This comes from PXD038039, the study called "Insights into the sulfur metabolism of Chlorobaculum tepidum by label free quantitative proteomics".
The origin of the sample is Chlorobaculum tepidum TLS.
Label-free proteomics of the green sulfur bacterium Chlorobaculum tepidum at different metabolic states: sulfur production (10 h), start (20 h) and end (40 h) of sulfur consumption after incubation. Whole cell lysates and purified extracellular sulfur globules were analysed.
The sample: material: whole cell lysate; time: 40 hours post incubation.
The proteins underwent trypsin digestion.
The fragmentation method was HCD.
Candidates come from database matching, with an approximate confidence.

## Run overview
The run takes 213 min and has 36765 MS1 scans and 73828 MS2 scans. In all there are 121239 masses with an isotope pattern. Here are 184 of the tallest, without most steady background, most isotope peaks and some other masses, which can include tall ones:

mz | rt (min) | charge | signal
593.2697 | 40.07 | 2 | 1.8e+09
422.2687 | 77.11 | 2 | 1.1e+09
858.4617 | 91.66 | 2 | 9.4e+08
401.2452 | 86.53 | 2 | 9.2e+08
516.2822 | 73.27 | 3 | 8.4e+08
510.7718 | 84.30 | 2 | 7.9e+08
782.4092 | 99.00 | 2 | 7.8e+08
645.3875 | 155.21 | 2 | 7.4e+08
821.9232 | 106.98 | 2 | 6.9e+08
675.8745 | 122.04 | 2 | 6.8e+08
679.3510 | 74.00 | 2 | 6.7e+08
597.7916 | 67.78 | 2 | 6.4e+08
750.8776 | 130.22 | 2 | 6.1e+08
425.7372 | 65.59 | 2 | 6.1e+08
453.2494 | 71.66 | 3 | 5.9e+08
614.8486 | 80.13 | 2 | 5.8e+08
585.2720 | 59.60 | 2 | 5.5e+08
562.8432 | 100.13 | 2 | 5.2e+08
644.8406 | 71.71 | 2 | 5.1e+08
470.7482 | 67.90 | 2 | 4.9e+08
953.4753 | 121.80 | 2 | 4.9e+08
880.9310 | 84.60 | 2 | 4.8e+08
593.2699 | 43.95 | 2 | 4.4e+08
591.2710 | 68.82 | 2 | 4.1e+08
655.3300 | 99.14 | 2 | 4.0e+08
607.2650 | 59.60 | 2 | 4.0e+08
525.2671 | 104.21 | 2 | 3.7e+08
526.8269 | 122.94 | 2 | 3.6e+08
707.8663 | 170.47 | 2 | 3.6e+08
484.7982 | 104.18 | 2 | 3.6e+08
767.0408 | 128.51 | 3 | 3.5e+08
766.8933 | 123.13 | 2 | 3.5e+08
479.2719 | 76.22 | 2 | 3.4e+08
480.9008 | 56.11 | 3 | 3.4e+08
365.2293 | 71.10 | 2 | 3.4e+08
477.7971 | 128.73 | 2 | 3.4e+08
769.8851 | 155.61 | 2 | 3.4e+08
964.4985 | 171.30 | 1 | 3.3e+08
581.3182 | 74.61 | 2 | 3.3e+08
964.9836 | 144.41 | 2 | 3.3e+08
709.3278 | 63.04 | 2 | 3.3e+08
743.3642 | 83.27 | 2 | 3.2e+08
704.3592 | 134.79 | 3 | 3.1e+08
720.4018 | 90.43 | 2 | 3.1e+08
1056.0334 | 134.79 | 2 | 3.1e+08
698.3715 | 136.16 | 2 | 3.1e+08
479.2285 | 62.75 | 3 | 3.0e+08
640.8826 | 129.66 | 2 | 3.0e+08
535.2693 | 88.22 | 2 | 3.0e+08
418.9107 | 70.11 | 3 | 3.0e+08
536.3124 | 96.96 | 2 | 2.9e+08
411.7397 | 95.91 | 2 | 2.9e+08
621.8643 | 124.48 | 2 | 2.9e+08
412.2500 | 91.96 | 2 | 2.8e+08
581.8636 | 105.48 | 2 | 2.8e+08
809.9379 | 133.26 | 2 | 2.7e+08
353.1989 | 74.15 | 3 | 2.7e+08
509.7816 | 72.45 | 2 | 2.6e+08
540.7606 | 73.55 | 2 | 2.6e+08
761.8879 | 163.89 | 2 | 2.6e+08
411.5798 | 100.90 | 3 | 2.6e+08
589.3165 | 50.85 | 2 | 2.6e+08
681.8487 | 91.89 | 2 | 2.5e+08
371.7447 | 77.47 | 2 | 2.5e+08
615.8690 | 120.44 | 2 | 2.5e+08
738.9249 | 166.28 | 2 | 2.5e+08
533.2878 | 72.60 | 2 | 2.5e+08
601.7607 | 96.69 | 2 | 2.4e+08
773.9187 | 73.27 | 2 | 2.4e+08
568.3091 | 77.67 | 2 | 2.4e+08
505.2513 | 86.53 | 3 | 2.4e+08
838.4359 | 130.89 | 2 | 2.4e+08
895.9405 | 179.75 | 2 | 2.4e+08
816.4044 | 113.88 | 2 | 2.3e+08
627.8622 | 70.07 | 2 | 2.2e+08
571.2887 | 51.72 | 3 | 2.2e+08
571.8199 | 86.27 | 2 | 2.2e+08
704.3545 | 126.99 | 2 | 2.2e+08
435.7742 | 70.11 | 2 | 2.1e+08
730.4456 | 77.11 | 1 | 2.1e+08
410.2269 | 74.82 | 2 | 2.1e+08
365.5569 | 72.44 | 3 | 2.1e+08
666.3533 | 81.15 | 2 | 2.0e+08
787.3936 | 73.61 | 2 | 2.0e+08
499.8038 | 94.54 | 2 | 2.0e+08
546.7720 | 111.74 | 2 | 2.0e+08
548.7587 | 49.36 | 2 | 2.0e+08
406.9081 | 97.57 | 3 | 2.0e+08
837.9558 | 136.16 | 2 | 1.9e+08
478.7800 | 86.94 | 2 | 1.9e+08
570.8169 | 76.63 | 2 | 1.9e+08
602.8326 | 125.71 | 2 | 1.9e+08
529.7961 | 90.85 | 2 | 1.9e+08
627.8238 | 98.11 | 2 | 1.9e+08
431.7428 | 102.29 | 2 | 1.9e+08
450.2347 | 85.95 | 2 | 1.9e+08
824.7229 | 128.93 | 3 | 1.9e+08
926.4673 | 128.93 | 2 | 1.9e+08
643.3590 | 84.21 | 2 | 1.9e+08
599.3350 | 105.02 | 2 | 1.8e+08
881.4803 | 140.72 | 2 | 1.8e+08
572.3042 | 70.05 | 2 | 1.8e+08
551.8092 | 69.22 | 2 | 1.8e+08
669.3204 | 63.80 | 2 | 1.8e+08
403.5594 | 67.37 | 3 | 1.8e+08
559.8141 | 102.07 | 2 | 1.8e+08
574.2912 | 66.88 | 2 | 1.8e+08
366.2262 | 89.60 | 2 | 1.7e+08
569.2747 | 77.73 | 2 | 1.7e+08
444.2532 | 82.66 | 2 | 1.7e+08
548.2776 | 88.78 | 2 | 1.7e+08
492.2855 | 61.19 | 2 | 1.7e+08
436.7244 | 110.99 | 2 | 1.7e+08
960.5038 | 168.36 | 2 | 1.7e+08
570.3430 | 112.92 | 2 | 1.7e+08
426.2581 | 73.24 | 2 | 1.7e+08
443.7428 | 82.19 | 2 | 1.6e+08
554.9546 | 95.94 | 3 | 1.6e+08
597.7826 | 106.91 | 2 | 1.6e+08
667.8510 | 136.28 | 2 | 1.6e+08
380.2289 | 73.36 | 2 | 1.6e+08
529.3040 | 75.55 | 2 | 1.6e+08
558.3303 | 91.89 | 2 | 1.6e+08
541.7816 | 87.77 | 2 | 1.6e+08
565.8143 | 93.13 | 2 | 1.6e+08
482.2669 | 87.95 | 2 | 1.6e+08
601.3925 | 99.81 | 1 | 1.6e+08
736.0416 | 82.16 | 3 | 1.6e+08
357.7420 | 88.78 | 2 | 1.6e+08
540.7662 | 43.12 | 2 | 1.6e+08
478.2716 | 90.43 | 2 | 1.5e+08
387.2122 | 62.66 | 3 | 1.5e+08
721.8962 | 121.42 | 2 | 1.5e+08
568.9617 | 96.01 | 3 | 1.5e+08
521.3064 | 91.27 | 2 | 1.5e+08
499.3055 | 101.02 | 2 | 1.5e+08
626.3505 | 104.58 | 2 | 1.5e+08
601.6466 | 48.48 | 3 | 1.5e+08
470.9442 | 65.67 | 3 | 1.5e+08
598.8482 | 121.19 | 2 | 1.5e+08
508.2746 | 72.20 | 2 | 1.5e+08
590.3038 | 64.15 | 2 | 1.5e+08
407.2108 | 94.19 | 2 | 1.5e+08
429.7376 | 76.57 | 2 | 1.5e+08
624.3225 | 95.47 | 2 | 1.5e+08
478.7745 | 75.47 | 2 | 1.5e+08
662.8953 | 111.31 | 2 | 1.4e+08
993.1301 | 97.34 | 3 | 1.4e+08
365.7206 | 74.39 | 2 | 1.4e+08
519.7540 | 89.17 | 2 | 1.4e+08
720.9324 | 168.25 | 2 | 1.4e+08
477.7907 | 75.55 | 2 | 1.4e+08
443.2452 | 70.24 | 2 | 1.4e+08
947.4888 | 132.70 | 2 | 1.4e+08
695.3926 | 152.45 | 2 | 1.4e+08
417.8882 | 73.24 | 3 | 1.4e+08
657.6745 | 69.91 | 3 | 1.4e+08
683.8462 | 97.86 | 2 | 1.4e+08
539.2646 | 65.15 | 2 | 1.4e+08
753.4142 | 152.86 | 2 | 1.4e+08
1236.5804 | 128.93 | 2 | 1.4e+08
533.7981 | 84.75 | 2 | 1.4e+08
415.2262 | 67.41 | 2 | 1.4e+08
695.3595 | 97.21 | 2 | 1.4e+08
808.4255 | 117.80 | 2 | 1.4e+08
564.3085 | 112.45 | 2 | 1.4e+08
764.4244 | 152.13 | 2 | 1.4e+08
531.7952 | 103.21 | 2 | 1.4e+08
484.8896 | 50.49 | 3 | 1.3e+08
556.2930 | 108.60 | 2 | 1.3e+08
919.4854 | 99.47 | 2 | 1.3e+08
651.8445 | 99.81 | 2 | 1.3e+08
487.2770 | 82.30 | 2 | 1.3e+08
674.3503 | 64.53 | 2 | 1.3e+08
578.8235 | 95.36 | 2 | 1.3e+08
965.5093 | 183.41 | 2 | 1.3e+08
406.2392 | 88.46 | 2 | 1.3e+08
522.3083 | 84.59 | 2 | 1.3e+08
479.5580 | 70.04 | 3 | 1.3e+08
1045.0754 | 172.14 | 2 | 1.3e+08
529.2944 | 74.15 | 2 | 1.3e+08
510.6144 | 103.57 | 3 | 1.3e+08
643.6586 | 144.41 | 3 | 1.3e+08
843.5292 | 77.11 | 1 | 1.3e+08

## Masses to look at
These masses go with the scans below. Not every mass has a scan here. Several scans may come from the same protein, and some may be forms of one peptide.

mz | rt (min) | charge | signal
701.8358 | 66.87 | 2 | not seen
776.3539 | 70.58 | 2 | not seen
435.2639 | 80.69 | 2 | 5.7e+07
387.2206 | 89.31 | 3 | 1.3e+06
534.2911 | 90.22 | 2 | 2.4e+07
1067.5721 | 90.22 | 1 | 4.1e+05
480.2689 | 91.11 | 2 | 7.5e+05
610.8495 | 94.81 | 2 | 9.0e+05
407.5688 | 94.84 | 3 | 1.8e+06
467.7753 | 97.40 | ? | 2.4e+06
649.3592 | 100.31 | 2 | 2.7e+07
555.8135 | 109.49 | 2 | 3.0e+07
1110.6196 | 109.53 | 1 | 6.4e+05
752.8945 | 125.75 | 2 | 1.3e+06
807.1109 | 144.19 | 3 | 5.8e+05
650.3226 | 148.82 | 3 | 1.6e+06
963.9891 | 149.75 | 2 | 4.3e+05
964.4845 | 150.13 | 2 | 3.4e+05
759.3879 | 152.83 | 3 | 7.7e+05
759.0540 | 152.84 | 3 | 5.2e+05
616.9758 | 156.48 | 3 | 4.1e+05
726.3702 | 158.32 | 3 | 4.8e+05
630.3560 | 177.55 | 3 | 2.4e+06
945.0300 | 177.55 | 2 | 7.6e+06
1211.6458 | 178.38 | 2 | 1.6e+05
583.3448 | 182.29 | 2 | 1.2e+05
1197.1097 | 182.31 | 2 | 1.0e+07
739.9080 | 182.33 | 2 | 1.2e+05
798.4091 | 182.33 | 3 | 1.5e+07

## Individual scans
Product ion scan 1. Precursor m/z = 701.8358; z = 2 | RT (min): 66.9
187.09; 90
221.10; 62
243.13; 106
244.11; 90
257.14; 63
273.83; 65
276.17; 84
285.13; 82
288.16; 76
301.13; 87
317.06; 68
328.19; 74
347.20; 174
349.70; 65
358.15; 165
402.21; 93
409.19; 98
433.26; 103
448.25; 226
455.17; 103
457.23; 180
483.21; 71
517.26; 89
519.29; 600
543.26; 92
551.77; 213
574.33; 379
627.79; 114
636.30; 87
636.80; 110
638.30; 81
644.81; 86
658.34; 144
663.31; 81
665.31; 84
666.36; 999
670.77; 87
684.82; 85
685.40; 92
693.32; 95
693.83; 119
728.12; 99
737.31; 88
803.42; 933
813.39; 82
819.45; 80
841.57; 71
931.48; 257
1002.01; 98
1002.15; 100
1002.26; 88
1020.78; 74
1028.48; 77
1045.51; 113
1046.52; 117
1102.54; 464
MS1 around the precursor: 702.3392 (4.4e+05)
First choice: GGWGNQHFATATR 99%
Source protein: GTPase Obg (obg, Q8KAF0)
Peak identities: 666.36 (y6), 803.42 (y7), 519.29 (y5), 1102.54 (y10), 931.48 (y8), 448.25 (y4), 551.77 (y10++), 347.20 (y3), 358.15 (b4), 693.83 (p-NH3++ 13C), 1046.52 (y9 13C), 1045.51 (y9), 636.80 (y11-NH3++ 13C), 455.17 (b5-NH3), 693.32 (p-NH3++), 402.21 (y7++), 543.26 (y10-NH3++), 244.11 (int(GW)), 737.31 (b7), 301.13 (b3), 636.30 (y11-NH3++), 644.81 (y11++), 276.17 (y2), 285.13 (int(HF)), 257.14 (int(HF-CO))

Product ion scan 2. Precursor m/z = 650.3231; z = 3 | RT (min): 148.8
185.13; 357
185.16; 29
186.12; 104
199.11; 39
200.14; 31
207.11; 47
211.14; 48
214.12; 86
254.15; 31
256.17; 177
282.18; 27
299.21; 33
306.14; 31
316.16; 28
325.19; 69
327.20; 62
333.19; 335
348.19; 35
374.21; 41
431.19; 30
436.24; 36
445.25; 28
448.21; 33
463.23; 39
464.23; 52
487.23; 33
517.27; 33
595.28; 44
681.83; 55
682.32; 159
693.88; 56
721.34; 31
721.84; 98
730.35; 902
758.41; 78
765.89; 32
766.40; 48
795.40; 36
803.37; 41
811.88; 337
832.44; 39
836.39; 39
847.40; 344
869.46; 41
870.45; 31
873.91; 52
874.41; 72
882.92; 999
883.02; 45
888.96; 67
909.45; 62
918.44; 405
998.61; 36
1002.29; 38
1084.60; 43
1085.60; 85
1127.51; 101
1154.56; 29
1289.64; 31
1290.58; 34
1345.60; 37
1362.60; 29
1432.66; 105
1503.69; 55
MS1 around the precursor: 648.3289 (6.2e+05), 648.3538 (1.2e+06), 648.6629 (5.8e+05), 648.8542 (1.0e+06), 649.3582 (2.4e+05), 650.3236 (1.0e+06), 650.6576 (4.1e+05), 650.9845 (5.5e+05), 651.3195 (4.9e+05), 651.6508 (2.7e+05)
First choice: not identified

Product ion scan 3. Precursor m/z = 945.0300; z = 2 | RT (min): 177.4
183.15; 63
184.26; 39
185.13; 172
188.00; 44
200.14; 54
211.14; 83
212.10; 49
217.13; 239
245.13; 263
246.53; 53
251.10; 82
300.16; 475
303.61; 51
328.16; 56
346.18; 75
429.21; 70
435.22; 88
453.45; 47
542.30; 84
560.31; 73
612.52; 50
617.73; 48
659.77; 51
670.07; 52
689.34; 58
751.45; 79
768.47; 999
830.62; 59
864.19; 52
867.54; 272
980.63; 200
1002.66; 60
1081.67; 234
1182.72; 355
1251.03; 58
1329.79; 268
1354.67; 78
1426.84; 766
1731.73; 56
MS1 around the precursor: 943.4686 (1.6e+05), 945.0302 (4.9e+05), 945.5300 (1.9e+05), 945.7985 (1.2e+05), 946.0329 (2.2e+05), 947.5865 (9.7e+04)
First choice: IADYPFTTLVPNLGIVR 99%
Source protein: GTPase Obg (obg, Q8KAF0)
Peak identities: 768.47 (y7), 1426.84 (y13), 300.16 (b3), 1182.72 (y11), 867.54 (y8), 1329.79 (y12), 245.13 (int(PF)), 217.13 (int(PF-CO)), 1081.67 (y10), 980.63 (y9), 185.13 (b2), 751.45 (y7-NH3), 346.18 (int(PFT)), 560.31 (int(PFTTL)), 328.16 (int(PFT-H2O)), 212.10 (int(PN))

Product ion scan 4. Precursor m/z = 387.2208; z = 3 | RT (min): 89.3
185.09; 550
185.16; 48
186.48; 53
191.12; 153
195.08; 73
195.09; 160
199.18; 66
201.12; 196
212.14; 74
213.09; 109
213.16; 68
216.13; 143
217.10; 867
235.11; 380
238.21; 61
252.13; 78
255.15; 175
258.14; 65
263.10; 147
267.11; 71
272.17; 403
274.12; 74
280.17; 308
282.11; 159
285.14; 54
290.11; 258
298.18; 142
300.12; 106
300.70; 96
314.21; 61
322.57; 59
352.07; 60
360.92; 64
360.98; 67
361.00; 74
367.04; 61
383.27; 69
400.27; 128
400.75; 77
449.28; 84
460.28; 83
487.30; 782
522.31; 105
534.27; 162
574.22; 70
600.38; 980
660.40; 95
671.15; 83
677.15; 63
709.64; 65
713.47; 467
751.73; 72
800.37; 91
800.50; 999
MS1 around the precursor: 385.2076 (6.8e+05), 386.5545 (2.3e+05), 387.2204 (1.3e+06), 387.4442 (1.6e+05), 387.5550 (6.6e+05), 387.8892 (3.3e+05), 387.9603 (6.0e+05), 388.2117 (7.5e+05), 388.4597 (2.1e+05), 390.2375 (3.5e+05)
First choice: FDPSLLSKPR 99%
Source protein: GTPase Obg (obg, Q8KAF0)
Peak identities: 800.50 (y7), 600.38 (y5), 487.30 (y4), 185.09 (int(PS)), 713.47 (y6), 272.17 (y2), 235.11 (a2), 280.17 (int(PSL-H2O)), 201.12 (int(SL)), 255.15 (y2-NH3), 282.11 (int(DPS-H2O)), 263.10 (b2), 216.13 (int(SK)), 298.18 (int(PSL)), 400.27 (y3), 213.09 (int(DP)), 300.12 (int(DPS)), 300.70 (y5++), 449.28 (y8++), 400.75 (y7++), 314.21 (int(SLL))

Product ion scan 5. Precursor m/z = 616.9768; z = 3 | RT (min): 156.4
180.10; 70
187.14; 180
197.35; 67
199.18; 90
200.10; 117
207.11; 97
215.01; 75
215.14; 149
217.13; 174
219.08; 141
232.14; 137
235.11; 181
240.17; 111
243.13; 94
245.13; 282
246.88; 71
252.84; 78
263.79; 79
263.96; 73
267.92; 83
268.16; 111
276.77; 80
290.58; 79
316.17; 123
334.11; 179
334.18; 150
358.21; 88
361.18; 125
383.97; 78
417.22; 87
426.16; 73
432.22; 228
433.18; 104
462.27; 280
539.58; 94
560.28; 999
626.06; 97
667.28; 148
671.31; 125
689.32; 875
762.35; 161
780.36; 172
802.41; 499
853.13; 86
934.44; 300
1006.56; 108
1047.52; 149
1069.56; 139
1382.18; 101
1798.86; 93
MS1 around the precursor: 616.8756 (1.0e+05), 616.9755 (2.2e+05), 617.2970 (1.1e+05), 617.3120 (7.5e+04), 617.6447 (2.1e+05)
First choice: SFVM[+15.9949]ADIPGIIEGAAEGR 99%
Source protein: GTPase Obg (obg, Q8KAF0)
Peak identities: 560.28 (y6), 689.32 (y7), 802.41 (y8), 934.44 (b9), 432.22 (y4), 235.11 (b2), 334.11 (int(M[+15.9949]AD)), 780.36 (b7), 762.35 (b7-H2O), 334.18 (b3), 1047.52 (b10), 215.14 (int(IE-CO)), 667.28 (b6), 219.08 (int(M[+15.9949]A)), 1069.56 (y11), 232.14 (y2), 671.31 (y7-H2O), 361.18 (y3), 316.17 (b3-H2O), 200.10 (int(GAA)), 268.16 (int(IPG)), 433.18 (int(VM[+15.9949]AD)), 207.11 (a2), 243.13 (int(IE)), 417.22 (b4-CH4SO)

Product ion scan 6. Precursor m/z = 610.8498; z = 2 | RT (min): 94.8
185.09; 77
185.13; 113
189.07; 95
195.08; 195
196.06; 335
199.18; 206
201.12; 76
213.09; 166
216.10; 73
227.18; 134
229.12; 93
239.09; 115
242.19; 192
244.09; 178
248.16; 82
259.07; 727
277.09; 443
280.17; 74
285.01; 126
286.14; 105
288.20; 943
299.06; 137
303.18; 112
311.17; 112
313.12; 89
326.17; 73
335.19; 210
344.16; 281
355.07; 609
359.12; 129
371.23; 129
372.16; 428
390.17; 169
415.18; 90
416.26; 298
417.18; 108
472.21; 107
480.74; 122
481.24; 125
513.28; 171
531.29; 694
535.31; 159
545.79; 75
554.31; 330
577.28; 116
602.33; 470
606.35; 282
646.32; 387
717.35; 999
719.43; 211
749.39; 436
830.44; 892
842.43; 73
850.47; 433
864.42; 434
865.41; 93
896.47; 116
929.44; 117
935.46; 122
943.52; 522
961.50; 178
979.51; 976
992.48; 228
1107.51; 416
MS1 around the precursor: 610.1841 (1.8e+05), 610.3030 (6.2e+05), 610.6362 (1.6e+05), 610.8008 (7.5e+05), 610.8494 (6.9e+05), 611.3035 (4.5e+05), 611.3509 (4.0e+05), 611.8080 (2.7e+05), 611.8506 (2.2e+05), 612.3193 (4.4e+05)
First choice: LKEMLASLSTK 99%
Source protein: ATP synthase gamma chain (atpG, Q8KAW9)
Peak identities: 979.51 (y9), 850.47 (y8), 554.31 (y10++), 606.35 (y6), 719.43 (y7), 335.19 (y3), 242.19 (b2), 961.50 (y9-H2O), 535.31 (y5), 371.23 (b3), 248.16 (y2), 545.79 (y10-NH3++)
Looks chimeric with: EM[+15.9949]ILADDIAGR/2 at m/z 610.30, with 277.09 (b2), 303.18 (y3), 390.17 (b3), 416.26 (y4), 531.29 (y5), 646.32 (y6), 717.35 (y7), 830.44 (y8), 943.52 (y9)

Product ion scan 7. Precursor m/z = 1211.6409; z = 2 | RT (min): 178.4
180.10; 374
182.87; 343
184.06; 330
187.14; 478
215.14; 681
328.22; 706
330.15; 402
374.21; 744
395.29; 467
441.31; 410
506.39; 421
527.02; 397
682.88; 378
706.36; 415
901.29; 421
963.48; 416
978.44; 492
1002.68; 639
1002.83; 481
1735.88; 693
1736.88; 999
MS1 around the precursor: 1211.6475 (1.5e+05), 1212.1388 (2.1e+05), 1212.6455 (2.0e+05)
First choice: TLLIM[+15.9949]VPSNTEDIAAEYATLLK 60%
Source protein: GTPase Obg (obg, Q8KAF0), if the peptide is right
Peak identities: 1736.88 (y16 13C), 374.21 (int(LIM[+15.9949])), 328.22 (b3), 1735.88 (y16), 215.14 (b2), 187.14 (a2), 441.31 (b4)

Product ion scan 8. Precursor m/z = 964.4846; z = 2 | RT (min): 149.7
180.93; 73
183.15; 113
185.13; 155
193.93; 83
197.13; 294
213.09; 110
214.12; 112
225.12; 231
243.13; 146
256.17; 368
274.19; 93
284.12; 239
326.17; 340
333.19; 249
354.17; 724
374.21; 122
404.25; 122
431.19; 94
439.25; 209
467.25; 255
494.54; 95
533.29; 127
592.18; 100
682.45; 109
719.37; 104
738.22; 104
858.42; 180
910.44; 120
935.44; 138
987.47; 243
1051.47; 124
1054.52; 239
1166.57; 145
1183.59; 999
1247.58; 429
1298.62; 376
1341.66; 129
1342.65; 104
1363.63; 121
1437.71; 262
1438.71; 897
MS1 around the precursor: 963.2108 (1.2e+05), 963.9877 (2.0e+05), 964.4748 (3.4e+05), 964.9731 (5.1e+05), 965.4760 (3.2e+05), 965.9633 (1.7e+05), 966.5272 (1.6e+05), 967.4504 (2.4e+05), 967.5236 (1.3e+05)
First choice: LAAAYPGVFQN[+0.9840]LSFDSAR 45%
Source protein: ATP synthase gamma chain (atpG, Q8KAW9), if the peptide is right
Peak identities: 1438.71 (y13), 256.17 (b3), 333.19 (y3), 185.13 (b2), 1341.66 (y12), 910.44 (y8), 214.12 (int(AAA)), 431.19 (y4-NH3)

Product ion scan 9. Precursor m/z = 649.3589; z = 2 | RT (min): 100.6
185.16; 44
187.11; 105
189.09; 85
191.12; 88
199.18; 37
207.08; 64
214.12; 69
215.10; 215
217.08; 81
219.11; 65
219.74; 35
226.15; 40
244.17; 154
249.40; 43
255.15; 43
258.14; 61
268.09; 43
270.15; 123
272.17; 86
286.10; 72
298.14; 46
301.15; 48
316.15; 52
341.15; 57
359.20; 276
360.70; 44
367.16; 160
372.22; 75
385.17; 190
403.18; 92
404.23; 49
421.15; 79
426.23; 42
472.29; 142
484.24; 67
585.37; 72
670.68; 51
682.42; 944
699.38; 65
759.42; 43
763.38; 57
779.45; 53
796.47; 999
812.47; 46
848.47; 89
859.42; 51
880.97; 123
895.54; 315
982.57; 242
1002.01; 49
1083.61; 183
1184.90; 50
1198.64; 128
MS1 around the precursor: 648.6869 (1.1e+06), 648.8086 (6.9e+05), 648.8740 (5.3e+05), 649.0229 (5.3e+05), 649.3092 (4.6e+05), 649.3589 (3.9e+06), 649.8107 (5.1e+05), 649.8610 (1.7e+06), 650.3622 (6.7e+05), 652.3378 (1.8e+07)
First choice: VDTSVNPLLSPR 99%
Source protein: ATP synthase gamma chain (atpG, Q8KAW9)
Peak identities: 796.47 (y7), 682.42 (y6), 895.54 (y8), 359.20 (y3), 982.57 (y9), 215.10 (b2), 385.17 (b4-H2O), 1083.61 (y10), 472.29 (y4), 1198.64 (y11), 187.11 (a2), 403.18 (b4), 272.17 (y2), 189.09 (int(TS)), 217.08 (int(DT)), 585.37 (y5), 214.12 (int(VN)), 484.24 (b5-H2O), 779.45 (y7-NH3), 316.15 (b3), 301.15 (int(SVN)), 298.14 (b3-H2O), 255.15 (y2-NH3)

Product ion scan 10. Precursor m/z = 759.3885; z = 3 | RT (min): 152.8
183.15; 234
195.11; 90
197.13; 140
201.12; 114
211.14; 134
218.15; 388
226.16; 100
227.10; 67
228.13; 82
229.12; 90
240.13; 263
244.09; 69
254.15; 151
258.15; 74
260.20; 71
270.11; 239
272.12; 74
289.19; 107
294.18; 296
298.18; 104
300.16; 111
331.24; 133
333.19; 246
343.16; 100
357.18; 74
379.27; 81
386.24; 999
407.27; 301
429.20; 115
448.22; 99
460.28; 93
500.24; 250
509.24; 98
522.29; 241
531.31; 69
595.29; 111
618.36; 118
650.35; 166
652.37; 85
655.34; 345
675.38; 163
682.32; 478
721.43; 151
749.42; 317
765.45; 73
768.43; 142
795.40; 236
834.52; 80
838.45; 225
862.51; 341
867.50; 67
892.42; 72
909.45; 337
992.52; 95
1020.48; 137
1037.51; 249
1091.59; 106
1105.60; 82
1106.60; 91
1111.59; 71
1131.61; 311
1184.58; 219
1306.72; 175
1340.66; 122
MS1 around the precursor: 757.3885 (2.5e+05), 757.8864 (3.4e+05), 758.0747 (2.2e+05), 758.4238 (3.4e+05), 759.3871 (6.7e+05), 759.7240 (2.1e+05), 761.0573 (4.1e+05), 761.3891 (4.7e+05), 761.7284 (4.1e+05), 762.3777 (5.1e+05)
First choice: GYKLAAAYPGVFQNLSFDSAR with an M+1 precursor 99%
Source protein: ATP synthase gamma chain (atpG, Q8KAW9)
Peak identities: 682.32 (y6), 909.45 (y8), 1037.51 (y9), 333.19 (y3), 795.40 (y7), 838.45 (b8), 1184.58 (y10), 675.38 (b7), 254.15 (int(PGV)), 1020.48 (y9-NH3), 1340.66 (y12), 595.29 (y5), 1091.59 (b11), 448.22 (y4), 992.52 (b10), 892.42 (y8-NH3)

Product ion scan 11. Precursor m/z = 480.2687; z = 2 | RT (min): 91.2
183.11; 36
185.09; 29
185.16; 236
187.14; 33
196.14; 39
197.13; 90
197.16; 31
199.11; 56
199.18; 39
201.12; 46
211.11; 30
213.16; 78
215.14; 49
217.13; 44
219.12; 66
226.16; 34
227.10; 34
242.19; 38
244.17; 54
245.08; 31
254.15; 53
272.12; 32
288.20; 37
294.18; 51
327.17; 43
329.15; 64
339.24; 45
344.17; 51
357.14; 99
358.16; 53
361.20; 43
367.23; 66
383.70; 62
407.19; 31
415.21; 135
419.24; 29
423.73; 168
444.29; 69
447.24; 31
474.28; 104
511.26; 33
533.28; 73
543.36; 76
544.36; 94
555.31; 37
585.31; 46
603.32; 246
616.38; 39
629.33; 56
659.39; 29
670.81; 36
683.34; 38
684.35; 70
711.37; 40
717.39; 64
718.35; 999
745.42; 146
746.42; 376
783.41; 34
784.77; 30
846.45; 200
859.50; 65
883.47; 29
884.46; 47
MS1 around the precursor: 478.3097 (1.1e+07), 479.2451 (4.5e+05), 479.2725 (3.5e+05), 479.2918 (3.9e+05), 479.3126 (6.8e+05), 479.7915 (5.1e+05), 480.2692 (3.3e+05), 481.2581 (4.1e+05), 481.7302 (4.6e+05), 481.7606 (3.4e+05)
First choice: LKDELWR 99%
Source protein: GTPase Obg (obg, Q8KAF0)
Peak identities: 718.35 (y5), 603.32 (y4), 846.45 (y6), 423.73 (y6++), 415.21 (y6-NH3++), 474.28 (y3), 358.16 (int(DEL)), 344.17 (y2-NH3), 585.31 (y4-H2O), 361.20 (y2), 242.19 (b2)

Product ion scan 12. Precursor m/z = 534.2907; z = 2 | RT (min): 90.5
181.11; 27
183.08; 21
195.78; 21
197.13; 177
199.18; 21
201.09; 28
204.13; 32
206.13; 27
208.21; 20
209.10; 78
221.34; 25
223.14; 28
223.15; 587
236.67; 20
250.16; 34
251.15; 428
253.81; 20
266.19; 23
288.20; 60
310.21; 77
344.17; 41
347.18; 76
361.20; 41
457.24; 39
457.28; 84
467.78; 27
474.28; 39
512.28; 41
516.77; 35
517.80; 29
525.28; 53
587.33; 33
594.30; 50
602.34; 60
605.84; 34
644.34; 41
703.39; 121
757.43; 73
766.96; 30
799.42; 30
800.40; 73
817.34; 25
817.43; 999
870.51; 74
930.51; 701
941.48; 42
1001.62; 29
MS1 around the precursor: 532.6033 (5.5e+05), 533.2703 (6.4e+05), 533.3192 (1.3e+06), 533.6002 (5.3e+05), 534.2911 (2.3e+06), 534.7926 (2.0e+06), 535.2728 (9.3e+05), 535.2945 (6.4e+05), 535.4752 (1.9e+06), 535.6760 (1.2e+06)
First choice: HLNTQLWR 99%
Source protein: ATP synthase gamma chain (atpG, Q8KAW9)
Peak identities: 817.43 (y6), 930.51 (y7), 223.15 (a2), 251.15 (b2), 703.39 (y5), 347.18 (b3-H2O), 800.40 (y6-NH3), 602.34 (y4), 525.28 (p-H2O++), 594.30 (b5), 344.17 (y2-NH3), 361.20 (y2), 457.24 (int(LNTQ)), 474.28 (y3), 799.42 (y6-H2O)

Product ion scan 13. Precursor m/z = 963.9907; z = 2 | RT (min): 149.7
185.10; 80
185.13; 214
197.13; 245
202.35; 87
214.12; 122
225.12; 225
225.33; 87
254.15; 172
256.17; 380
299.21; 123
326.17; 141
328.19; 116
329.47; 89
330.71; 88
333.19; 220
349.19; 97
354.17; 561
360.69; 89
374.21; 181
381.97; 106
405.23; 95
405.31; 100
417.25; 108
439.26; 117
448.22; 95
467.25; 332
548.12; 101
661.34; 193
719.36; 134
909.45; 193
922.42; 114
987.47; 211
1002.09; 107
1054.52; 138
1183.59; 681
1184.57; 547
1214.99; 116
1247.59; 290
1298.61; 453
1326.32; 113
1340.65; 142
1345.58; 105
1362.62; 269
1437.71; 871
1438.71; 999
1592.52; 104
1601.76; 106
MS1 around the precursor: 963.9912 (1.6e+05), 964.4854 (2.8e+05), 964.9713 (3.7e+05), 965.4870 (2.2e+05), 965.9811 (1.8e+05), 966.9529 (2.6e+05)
First choice: LAAAYPGVFQNLSFDSAR 90%
Source protein: ATP synthase gamma chain (atpG, Q8KAW9)
Peak identities: 1438.71 (y13 13C), 1437.71 (y13), 1184.57 (y10), 256.17 (b3), 333.19 (y3), 185.13 (b2), 909.45 (y8), 254.15 (int(PGV)), 1340.65 (y12), 719.36 (y13++), 214.12 (int(AAA)), 448.22 (y4)

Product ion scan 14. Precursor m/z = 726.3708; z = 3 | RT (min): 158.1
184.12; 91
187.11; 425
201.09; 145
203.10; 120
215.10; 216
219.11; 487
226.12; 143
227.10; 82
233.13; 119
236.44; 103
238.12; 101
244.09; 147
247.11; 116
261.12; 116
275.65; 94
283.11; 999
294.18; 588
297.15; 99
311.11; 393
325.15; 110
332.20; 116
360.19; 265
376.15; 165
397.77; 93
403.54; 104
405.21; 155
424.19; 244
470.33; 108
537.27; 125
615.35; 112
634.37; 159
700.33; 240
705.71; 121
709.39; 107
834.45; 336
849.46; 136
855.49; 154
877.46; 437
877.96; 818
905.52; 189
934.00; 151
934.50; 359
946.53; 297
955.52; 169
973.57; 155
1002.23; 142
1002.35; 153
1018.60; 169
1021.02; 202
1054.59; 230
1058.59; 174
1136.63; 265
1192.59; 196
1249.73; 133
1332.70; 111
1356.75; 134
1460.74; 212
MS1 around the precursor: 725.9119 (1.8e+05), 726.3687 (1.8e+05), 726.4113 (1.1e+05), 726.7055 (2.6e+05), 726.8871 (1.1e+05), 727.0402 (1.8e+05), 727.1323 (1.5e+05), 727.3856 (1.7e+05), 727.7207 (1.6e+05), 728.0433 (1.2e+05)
First choice: M[+15.9949]YLSGEVDRVVLVYNEFK 90%
Source protein: ATP synthase gamma chain (atpG, Q8KAW9)
Peak identities: 283.11 (a2), 877.96 (y15++ 13C), 294.18 (y2), 877.46 (y15++), 311.11 (b2), 360.19 (b3-CH4SO), 424.19 (b3), 700.33 (y5), 1460.74 (b13-NH3), 405.21 (y3-H2O), 934.00 (y16++), 537.27 (y4), 247.11 (b2-CH4SO)

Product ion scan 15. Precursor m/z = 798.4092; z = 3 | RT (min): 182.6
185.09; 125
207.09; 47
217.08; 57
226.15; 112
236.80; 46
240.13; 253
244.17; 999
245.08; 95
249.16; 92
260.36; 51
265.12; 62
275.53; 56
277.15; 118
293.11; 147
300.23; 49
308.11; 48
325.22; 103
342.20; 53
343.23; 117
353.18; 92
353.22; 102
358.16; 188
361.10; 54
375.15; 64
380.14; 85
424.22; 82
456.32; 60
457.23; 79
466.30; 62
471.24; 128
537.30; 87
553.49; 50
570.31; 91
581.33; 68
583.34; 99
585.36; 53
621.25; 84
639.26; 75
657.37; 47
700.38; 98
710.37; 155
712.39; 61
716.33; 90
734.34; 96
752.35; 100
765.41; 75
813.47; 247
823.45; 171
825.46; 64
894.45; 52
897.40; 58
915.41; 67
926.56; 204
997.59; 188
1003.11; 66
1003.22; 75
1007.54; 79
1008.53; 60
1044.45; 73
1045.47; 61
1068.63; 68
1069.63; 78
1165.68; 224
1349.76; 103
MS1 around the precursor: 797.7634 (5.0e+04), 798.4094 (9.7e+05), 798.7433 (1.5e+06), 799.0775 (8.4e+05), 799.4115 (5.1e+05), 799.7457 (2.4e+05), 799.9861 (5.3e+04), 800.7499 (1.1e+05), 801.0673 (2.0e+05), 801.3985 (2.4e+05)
First choice: TASSEYLYEPSPAAIIDELVPK 99%
Source protein: ATP synthase gamma chain (atpG, Q8KAW9)
Peak identities: 244.17 (y2), 240.13 (int(PAA)), 813.47 (y7), 1165.68 (y11), 926.56 (y8), 358.16 (int(IDE)), 997.59 (y9), 293.11 (int(EY)), 471.24 (int(IIDE)), 185.09 (int(PS)), 277.15 (int(YL)), 343.23 (y3), 226.15 (y2-H2O), 325.22 (y3-H2O), 1349.76 (y13), 353.22 (int(PAAI)), 752.35 (b7), 583.34 (y11++), 700.38 (y6), 734.34 (b7-H2O), 245.08 (int(DE)), 249.16 (int(YL-CO)), 353.18 (int(PSPA)), 537.30 (int(PSPAAI)), 380.14 (int(SEY)), 621.25 (b6-H2O), 424.22 (int(PSPAA)), 457.23 (int(DELV)), 1069.63 (y10 13C), 639.26 (b6), 1044.45 (b9), 1068.63 (y10), 581.33 (int(PAAIID)), 915.41 (b8), 375.15 (int(ASSE)), 466.30 (int(PAAII)), 265.12 (int(EY-CO)), 456.32 (y4), 897.40 (b8-H2O), 217.08 (int(SE)), 585.36 (y5), 342.20 (int(IID))

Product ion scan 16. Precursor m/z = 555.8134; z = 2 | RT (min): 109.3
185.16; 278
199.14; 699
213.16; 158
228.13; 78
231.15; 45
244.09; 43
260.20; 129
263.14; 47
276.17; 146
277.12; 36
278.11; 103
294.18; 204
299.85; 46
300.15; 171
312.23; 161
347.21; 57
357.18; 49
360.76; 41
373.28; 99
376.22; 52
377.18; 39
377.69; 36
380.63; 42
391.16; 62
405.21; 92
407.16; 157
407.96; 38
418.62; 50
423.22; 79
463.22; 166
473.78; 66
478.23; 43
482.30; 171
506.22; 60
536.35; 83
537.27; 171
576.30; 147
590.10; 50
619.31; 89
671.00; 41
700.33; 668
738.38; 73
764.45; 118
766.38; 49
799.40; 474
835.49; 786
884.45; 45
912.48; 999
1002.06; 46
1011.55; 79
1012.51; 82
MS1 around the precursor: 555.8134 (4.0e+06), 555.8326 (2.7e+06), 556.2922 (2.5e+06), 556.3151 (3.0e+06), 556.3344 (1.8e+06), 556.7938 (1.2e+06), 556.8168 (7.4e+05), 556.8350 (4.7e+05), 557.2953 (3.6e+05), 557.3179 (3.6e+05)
Relative to scan 14, this peptide measures about 1066.48 Da lighter. The peaks in common include scan 14's y2, y4 and y5.
First choice: VVLVYNEFK 99%
Source protein: ATP synthase gamma chain (atpG, Q8KAW9)
Peak identities: 912.48 (y7), 199.14 (b2), 700.33 (y5), 799.40 (y6), 185.16 (int(VL-CO)), 294.18 (y2), 537.27 (y4), 312.23 (b3), 213.16 (int(VL)), 407.16 (int(YNE)), 278.11 (int(YN)), 405.21 (y3-H2O), 423.22 (y3), 1011.55 (y8), 391.16 (int(NEF)), 506.22 (int(VYNE)), 376.22 (int(LVY)), 263.14 (int(VY)), 244.09 (int(NE)), 377.18 (int(VYN)), 277.12 (int(EF))
Looks chimeric with: FKAEVYILK/2 at m/z 555.83, with 260.20 (y2), 276.17 (b2), 347.21 (b3), 373.28 (y3), 738.38 (b6), 764.45 (y6), 835.49 (y7)

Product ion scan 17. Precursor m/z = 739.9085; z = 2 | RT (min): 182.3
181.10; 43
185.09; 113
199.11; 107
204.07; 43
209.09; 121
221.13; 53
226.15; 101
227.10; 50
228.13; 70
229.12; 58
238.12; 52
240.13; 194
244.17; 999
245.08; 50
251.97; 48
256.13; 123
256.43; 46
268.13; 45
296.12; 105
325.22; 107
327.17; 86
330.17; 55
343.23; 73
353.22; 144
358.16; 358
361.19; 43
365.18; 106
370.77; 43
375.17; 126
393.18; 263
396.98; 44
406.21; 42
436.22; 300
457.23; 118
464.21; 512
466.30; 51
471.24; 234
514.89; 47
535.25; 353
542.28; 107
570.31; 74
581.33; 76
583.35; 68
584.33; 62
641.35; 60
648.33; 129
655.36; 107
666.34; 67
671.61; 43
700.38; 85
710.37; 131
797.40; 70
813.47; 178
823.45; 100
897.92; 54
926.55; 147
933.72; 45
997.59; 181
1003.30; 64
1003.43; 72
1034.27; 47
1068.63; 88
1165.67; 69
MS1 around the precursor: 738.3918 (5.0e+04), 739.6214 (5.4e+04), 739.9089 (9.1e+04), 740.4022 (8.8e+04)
Relative to scan 15, this peptide measures about 914.40 Da lighter. The two peak together, so the shorter may have broken off the longer in the ion source. The peaks in common include that scan's y3, y6, y7, y8, y9, y10, y11 and y11++.
First choice: EPSPAAIIDELVPK 99%
Source protein: ATP synthase gamma chain (atpG, Q8KAW9)
Peak identities: 244.17 (y2), 464.21 (b5-H2O), 358.16 (int(IDE)), 535.25 (b6-H2O), 393.18 (b4-H2O), 471.24 (int(IIDE)), 240.13 (int(PAA)), 997.59 (y9), 813.47 (y7), 926.55 (y8), 353.22 (int(PAAI)), 648.33 (b7-H2O), 256.13 (int(SPA)), 209.09 (b2-H2O), 457.23 (int(DELV)), 185.09 (int(PS)), 199.11 (a2), 325.22 (y3-H2O), 296.12 (b3-H2O), 226.15 (y2-H2O), 1068.63 (y10), 327.17 (int(SPAA)), 700.38 (y6), 581.33 (int(PAAIID)), 343.23 (y3), 1165.67 (y11), 583.35 (y11++), 666.34 (b7), 229.12 (int(ID)), 238.12 (int(SPA-H2O)), 466.30 (int(PAAII)), 245.08 (int(DE)), 227.10 (b2)

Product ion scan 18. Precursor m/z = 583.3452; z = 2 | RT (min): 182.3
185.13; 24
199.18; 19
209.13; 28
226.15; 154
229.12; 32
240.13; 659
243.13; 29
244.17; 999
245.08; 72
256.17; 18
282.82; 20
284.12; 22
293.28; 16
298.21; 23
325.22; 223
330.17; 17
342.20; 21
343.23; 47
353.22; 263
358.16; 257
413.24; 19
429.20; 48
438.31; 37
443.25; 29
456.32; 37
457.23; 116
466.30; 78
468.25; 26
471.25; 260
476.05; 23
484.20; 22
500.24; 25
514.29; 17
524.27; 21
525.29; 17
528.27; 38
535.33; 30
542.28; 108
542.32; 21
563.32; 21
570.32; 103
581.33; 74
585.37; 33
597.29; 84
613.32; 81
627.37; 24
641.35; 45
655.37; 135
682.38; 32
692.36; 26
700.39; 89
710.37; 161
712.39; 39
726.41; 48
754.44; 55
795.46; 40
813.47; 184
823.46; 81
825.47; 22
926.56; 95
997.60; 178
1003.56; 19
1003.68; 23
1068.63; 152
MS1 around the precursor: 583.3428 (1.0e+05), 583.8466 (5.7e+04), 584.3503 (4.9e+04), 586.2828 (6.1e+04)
Relative to scan 17, this peptide measures about 313.13 Da lighter. The peaks in common include that scan's y2, y3, y6, y7, y8, y9 and y10. Moved by the same mass: scan 17's b7 to 353.22 (b4 here).
First choice: PAAIIDELVPK 99%
Source protein: ATP synthase gamma chain (atpG, Q8KAW9)
Peak identities: 244.17 (y2), 240.13 (b3), 353.22 (b4), 471.25 (int(IIDE)), 358.16 (int(IDE)), 325.22 (y3-H2O), 813.47 (y7), 997.60 (y9), 710.37 (b7), 226.15 (y2-H2O), 1068.63 (y10), 457.23 (int(DELV)), 926.56 (y8), 700.39 (y6), 823.46 (b8), 466.30 (b5), 581.33 (b6), 245.08 (int(DE)), 343.23 (y3), 795.46 (y7-H2O), 438.31 (y4-H2O), 456.32 (y4), 585.37 (y5), 682.38 (y6-H2O), 229.12 (int(ID)), 243.13 (int(EL)), 692.36 (b7-H2O), 185.13 (int(AI)), 298.21 (int(AII)), 342.20 (int(IID)), 563.32 (b6-H2O), 413.24 (int(AIID)), 256.17 (int(AAI))

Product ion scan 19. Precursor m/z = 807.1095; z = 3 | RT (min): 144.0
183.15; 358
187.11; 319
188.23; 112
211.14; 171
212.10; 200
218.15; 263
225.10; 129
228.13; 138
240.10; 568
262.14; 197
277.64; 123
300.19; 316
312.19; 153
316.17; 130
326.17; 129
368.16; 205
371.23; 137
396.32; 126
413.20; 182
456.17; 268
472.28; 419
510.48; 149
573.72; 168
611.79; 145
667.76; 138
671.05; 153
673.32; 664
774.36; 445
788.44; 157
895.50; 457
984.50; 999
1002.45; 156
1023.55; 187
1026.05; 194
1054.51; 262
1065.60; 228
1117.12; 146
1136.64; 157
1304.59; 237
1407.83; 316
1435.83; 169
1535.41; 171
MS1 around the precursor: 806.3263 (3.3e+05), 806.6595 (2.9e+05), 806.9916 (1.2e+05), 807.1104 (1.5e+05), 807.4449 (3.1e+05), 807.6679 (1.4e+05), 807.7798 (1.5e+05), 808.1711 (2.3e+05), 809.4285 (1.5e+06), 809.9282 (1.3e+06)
First choice: SVLAPNLRTEQLLPITPEGGDAK 90%
Source protein: ATP synthase gamma chain (atpG, Q8KAW9)
Peak identities: 984.50 (y10), 673.32 (y7), 774.36 (y8), 187.11 (b2), 300.19 (b3), 1407.83 (a13), 456.17 (int(PEGGD)), 218.15 (y2), 1435.83 (b13), 312.19 (int(PIT)), 1117.12 (y21++), 371.23 (b4)

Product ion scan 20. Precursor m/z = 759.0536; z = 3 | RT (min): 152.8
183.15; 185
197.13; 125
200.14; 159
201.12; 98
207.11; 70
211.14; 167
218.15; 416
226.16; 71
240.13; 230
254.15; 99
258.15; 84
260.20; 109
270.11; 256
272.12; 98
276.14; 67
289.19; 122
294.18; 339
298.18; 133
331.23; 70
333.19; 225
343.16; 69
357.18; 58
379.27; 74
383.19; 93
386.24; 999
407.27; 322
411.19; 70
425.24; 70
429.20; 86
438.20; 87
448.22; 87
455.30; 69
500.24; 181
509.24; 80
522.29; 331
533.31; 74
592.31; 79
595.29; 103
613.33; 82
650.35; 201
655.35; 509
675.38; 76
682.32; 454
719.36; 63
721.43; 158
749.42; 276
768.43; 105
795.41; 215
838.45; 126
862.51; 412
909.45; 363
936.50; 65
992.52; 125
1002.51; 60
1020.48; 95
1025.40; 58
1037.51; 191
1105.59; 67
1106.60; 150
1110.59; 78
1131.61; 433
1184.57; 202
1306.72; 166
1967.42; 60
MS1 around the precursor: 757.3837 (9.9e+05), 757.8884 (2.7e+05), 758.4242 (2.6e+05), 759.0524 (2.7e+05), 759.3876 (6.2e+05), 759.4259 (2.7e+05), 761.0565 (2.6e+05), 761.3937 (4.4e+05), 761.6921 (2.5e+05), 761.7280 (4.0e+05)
Relative to scan 13, the neutral mass is about 348.17 Da heavier. Shared peaks include scan 13's y3, y4, y8, y10 and y13++.
First choice: GYKLAAAYPGVFQNLSFDSAR 99%
Source protein: ATP synthase gamma chain (atpG, Q8KAW9)
Peak identities: 682.32 (y6), 909.45 (y8), 333.19 (y3), 795.41 (y7), 1184.57 (y10), 1037.51 (y9), 838.45 (b8), 992.52 (b10), 595.29 (y5), 254.15 (int(PGV)), 1020.48 (y9-NH3), 448.22 (y4), 675.38 (b7), 533.31 (b5), 719.36 (y13++)

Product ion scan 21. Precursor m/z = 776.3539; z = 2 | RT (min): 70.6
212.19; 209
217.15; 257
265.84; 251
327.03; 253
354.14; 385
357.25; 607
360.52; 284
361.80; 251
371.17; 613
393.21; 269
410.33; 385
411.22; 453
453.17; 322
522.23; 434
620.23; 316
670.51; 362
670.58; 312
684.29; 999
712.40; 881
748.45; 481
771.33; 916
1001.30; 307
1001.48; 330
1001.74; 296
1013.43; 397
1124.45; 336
First choice: [-17.0265]-QVSLQNQSPSEHAGS 90%
Source protein: GTPase Obg (obg, Q8KAF0)
Peak identities: 684.29 (y7), 771.33 (y8), 371.17 (y4), 411.22 (b4), 522.23 (int(PSEHA)), 1013.43 (y10), 354.14 (int(SEH)), 1124.45 (y11-NH3), 393.21 (b4-H2O)

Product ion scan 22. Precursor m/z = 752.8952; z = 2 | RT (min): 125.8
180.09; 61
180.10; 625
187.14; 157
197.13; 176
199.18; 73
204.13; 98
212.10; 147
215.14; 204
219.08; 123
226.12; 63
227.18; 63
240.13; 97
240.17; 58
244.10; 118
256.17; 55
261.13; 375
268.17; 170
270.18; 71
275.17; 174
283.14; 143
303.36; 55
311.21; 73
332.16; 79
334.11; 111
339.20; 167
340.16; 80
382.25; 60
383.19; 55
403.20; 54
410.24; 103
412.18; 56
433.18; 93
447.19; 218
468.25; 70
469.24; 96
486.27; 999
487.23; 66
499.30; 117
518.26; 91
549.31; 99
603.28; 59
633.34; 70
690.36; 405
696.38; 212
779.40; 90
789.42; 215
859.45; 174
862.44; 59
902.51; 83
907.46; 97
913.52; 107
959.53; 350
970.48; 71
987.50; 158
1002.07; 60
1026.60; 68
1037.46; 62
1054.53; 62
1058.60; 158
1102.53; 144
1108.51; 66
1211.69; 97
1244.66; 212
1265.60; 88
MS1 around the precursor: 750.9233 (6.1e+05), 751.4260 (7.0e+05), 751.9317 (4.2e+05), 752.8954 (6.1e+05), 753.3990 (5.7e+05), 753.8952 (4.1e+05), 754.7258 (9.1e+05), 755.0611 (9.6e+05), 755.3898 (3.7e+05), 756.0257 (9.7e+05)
First choice: LM[+15.9949]ADVGLVGFPNAGK 99%
Source protein: GTPase Obg (obg, Q8KAF0)
Peak identities: 486.27 (y5), 690.36 (y7), 261.13 (b2), 959.53 (y10), 447.19 (b4), 789.42 (y8), 1244.66 (y13), 197.13 (b2-CH4SO), 275.17 (y3), 268.17 (b3-CH4SO), 1058.60 (y11), 212.10 (int(PN)), 283.14 (int(PNA)), 219.08 (int(M[+15.9949]A)), 334.11 (int(M[+15.9949]AD)), 204.13 (y2), 469.24 (y5-NH3), 433.18 (int(M[+15.9949]ADV)), 902.51 (y9), 340.16 (int(PNAG)), 332.16 (b3), 270.18 (int(VGL)), 633.34 (y6), 603.28 (b6), 383.19 (b4-CH4SO)

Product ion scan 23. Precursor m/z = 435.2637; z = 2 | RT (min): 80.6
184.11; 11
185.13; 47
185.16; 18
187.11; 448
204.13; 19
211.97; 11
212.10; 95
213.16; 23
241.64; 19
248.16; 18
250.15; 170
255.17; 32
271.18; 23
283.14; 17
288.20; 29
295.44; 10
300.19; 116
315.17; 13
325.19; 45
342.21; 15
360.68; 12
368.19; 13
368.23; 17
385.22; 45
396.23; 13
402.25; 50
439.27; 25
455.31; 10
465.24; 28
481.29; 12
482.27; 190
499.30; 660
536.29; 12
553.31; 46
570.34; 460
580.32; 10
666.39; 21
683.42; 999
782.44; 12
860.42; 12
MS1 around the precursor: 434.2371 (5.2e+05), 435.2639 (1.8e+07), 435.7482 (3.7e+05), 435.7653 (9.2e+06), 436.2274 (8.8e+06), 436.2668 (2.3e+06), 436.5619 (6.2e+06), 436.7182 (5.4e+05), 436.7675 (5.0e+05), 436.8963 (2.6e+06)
First choice: SVLAPNLR 99%
Source protein: ATP synthase gamma chain (atpG, Q8KAW9)
Peak identities: 683.42 (y6), 499.30 (y4), 570.34 (y5), 187.11 (b2), 482.27 (y4-NH3), 250.15 (y4++), 300.19 (b3), 212.10 (int(PN)), 402.25 (y3), 185.13 (int(LA)), 553.31 (y5-NH3), 325.19 (int(PNL)), 385.22 (y3-NH3), 288.20 (y2), 271.18 (y2-NH3), 213.16 (int(VL)), 666.39 (y6-NH3), 241.64 (y4-NH3++), 185.16 (int(VL-CO)), 283.14 (int(APN)), 342.21 (y6++), 396.23 (int(LAPN)), 481.29 (y4-H2O), 184.11 (int(PN-CO))

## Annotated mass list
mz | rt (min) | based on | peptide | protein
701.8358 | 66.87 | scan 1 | GGWGNQHFATATR | obg
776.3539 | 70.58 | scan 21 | [-17.0265]-QVSLQNQSPSEHAGS | obg
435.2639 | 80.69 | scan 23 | SVLAPNLR | atpG
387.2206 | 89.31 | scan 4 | FDPSLLSKPR | obg
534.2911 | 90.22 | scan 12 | HLNTQLWR | atpG
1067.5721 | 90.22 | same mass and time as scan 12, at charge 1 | HLNTQLWR | atpG
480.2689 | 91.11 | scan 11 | LKDELWR | obg
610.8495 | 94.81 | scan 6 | LKEMLASLSTK | atpG
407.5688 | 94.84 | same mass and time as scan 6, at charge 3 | LKEMLASLSTK | atpG
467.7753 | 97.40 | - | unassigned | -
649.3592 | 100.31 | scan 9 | VDTSVNPLLSPR | atpG
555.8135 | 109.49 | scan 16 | VVLVYNEFK | atpG
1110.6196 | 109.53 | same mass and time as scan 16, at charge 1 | VVLVYNEFK | atpG
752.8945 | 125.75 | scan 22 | LM[+15.9949]ADVGLVGFPNAGK | obg
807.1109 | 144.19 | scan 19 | SVLAPNLRTEQLLPITPEGGDAK | atpG
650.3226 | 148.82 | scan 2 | unassigned | -
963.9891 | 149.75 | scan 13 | LAAAYPGVFQNLSFDSAR | atpG
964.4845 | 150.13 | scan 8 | LAAAYPGVFQN[+0.9840]LSFDSAR (only a guess) | atpG, if the peptide is right
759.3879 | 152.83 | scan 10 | GYKLAAAYPGVFQNLSFDSAR with an M+1 precursor | atpG
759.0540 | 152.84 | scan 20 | GYKLAAAYPGVFQNLSFDSAR | atpG
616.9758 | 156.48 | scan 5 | SFVM[+15.9949]ADIPGIIEGAAEGR | obg
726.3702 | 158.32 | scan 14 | M[+15.9949]YLSGEVDRVVLVYNEFK | atpG
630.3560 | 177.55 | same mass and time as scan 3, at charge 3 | IADYPFTTLVPNLGIVR | obg
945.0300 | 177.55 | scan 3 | IADYPFTTLVPNLGIVR | obg
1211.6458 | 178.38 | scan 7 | TLLIM[+15.9949]VPSNTEDIAAEYATLLK (uncertain) | obg, if the peptide is right
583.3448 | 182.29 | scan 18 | PAAIIDELVPK | atpG
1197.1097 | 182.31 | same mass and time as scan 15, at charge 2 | TASSEYLYEPSPAAIIDELVPK | atpG
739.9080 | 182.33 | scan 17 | EPSPAAIIDELVPK | atpG
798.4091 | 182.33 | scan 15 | TASSEYLYEPSPAAIIDELVPK | atpG

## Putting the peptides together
- Scans 1, 3, 4, 5, 11, 21 and 22: 7 peptides of GTPase Obg (obg, Q8KAF0). These scans cover residues 123-135, 158-172, 186-202, 208-225, 266-275 and 314-335 of its 335 residues. Scan 7 may belong here too.
- Scans 6, 9, 10, 12, 13, 14, 15, 16, 17, 18, 19, 20 and 23: 12 peptides of ATP synthase gamma chain (atpG, Q8KAW9). These scans cover residues 49-71, 134-154 and 163-233 of its 292 residues. Scan 8 may belong here too.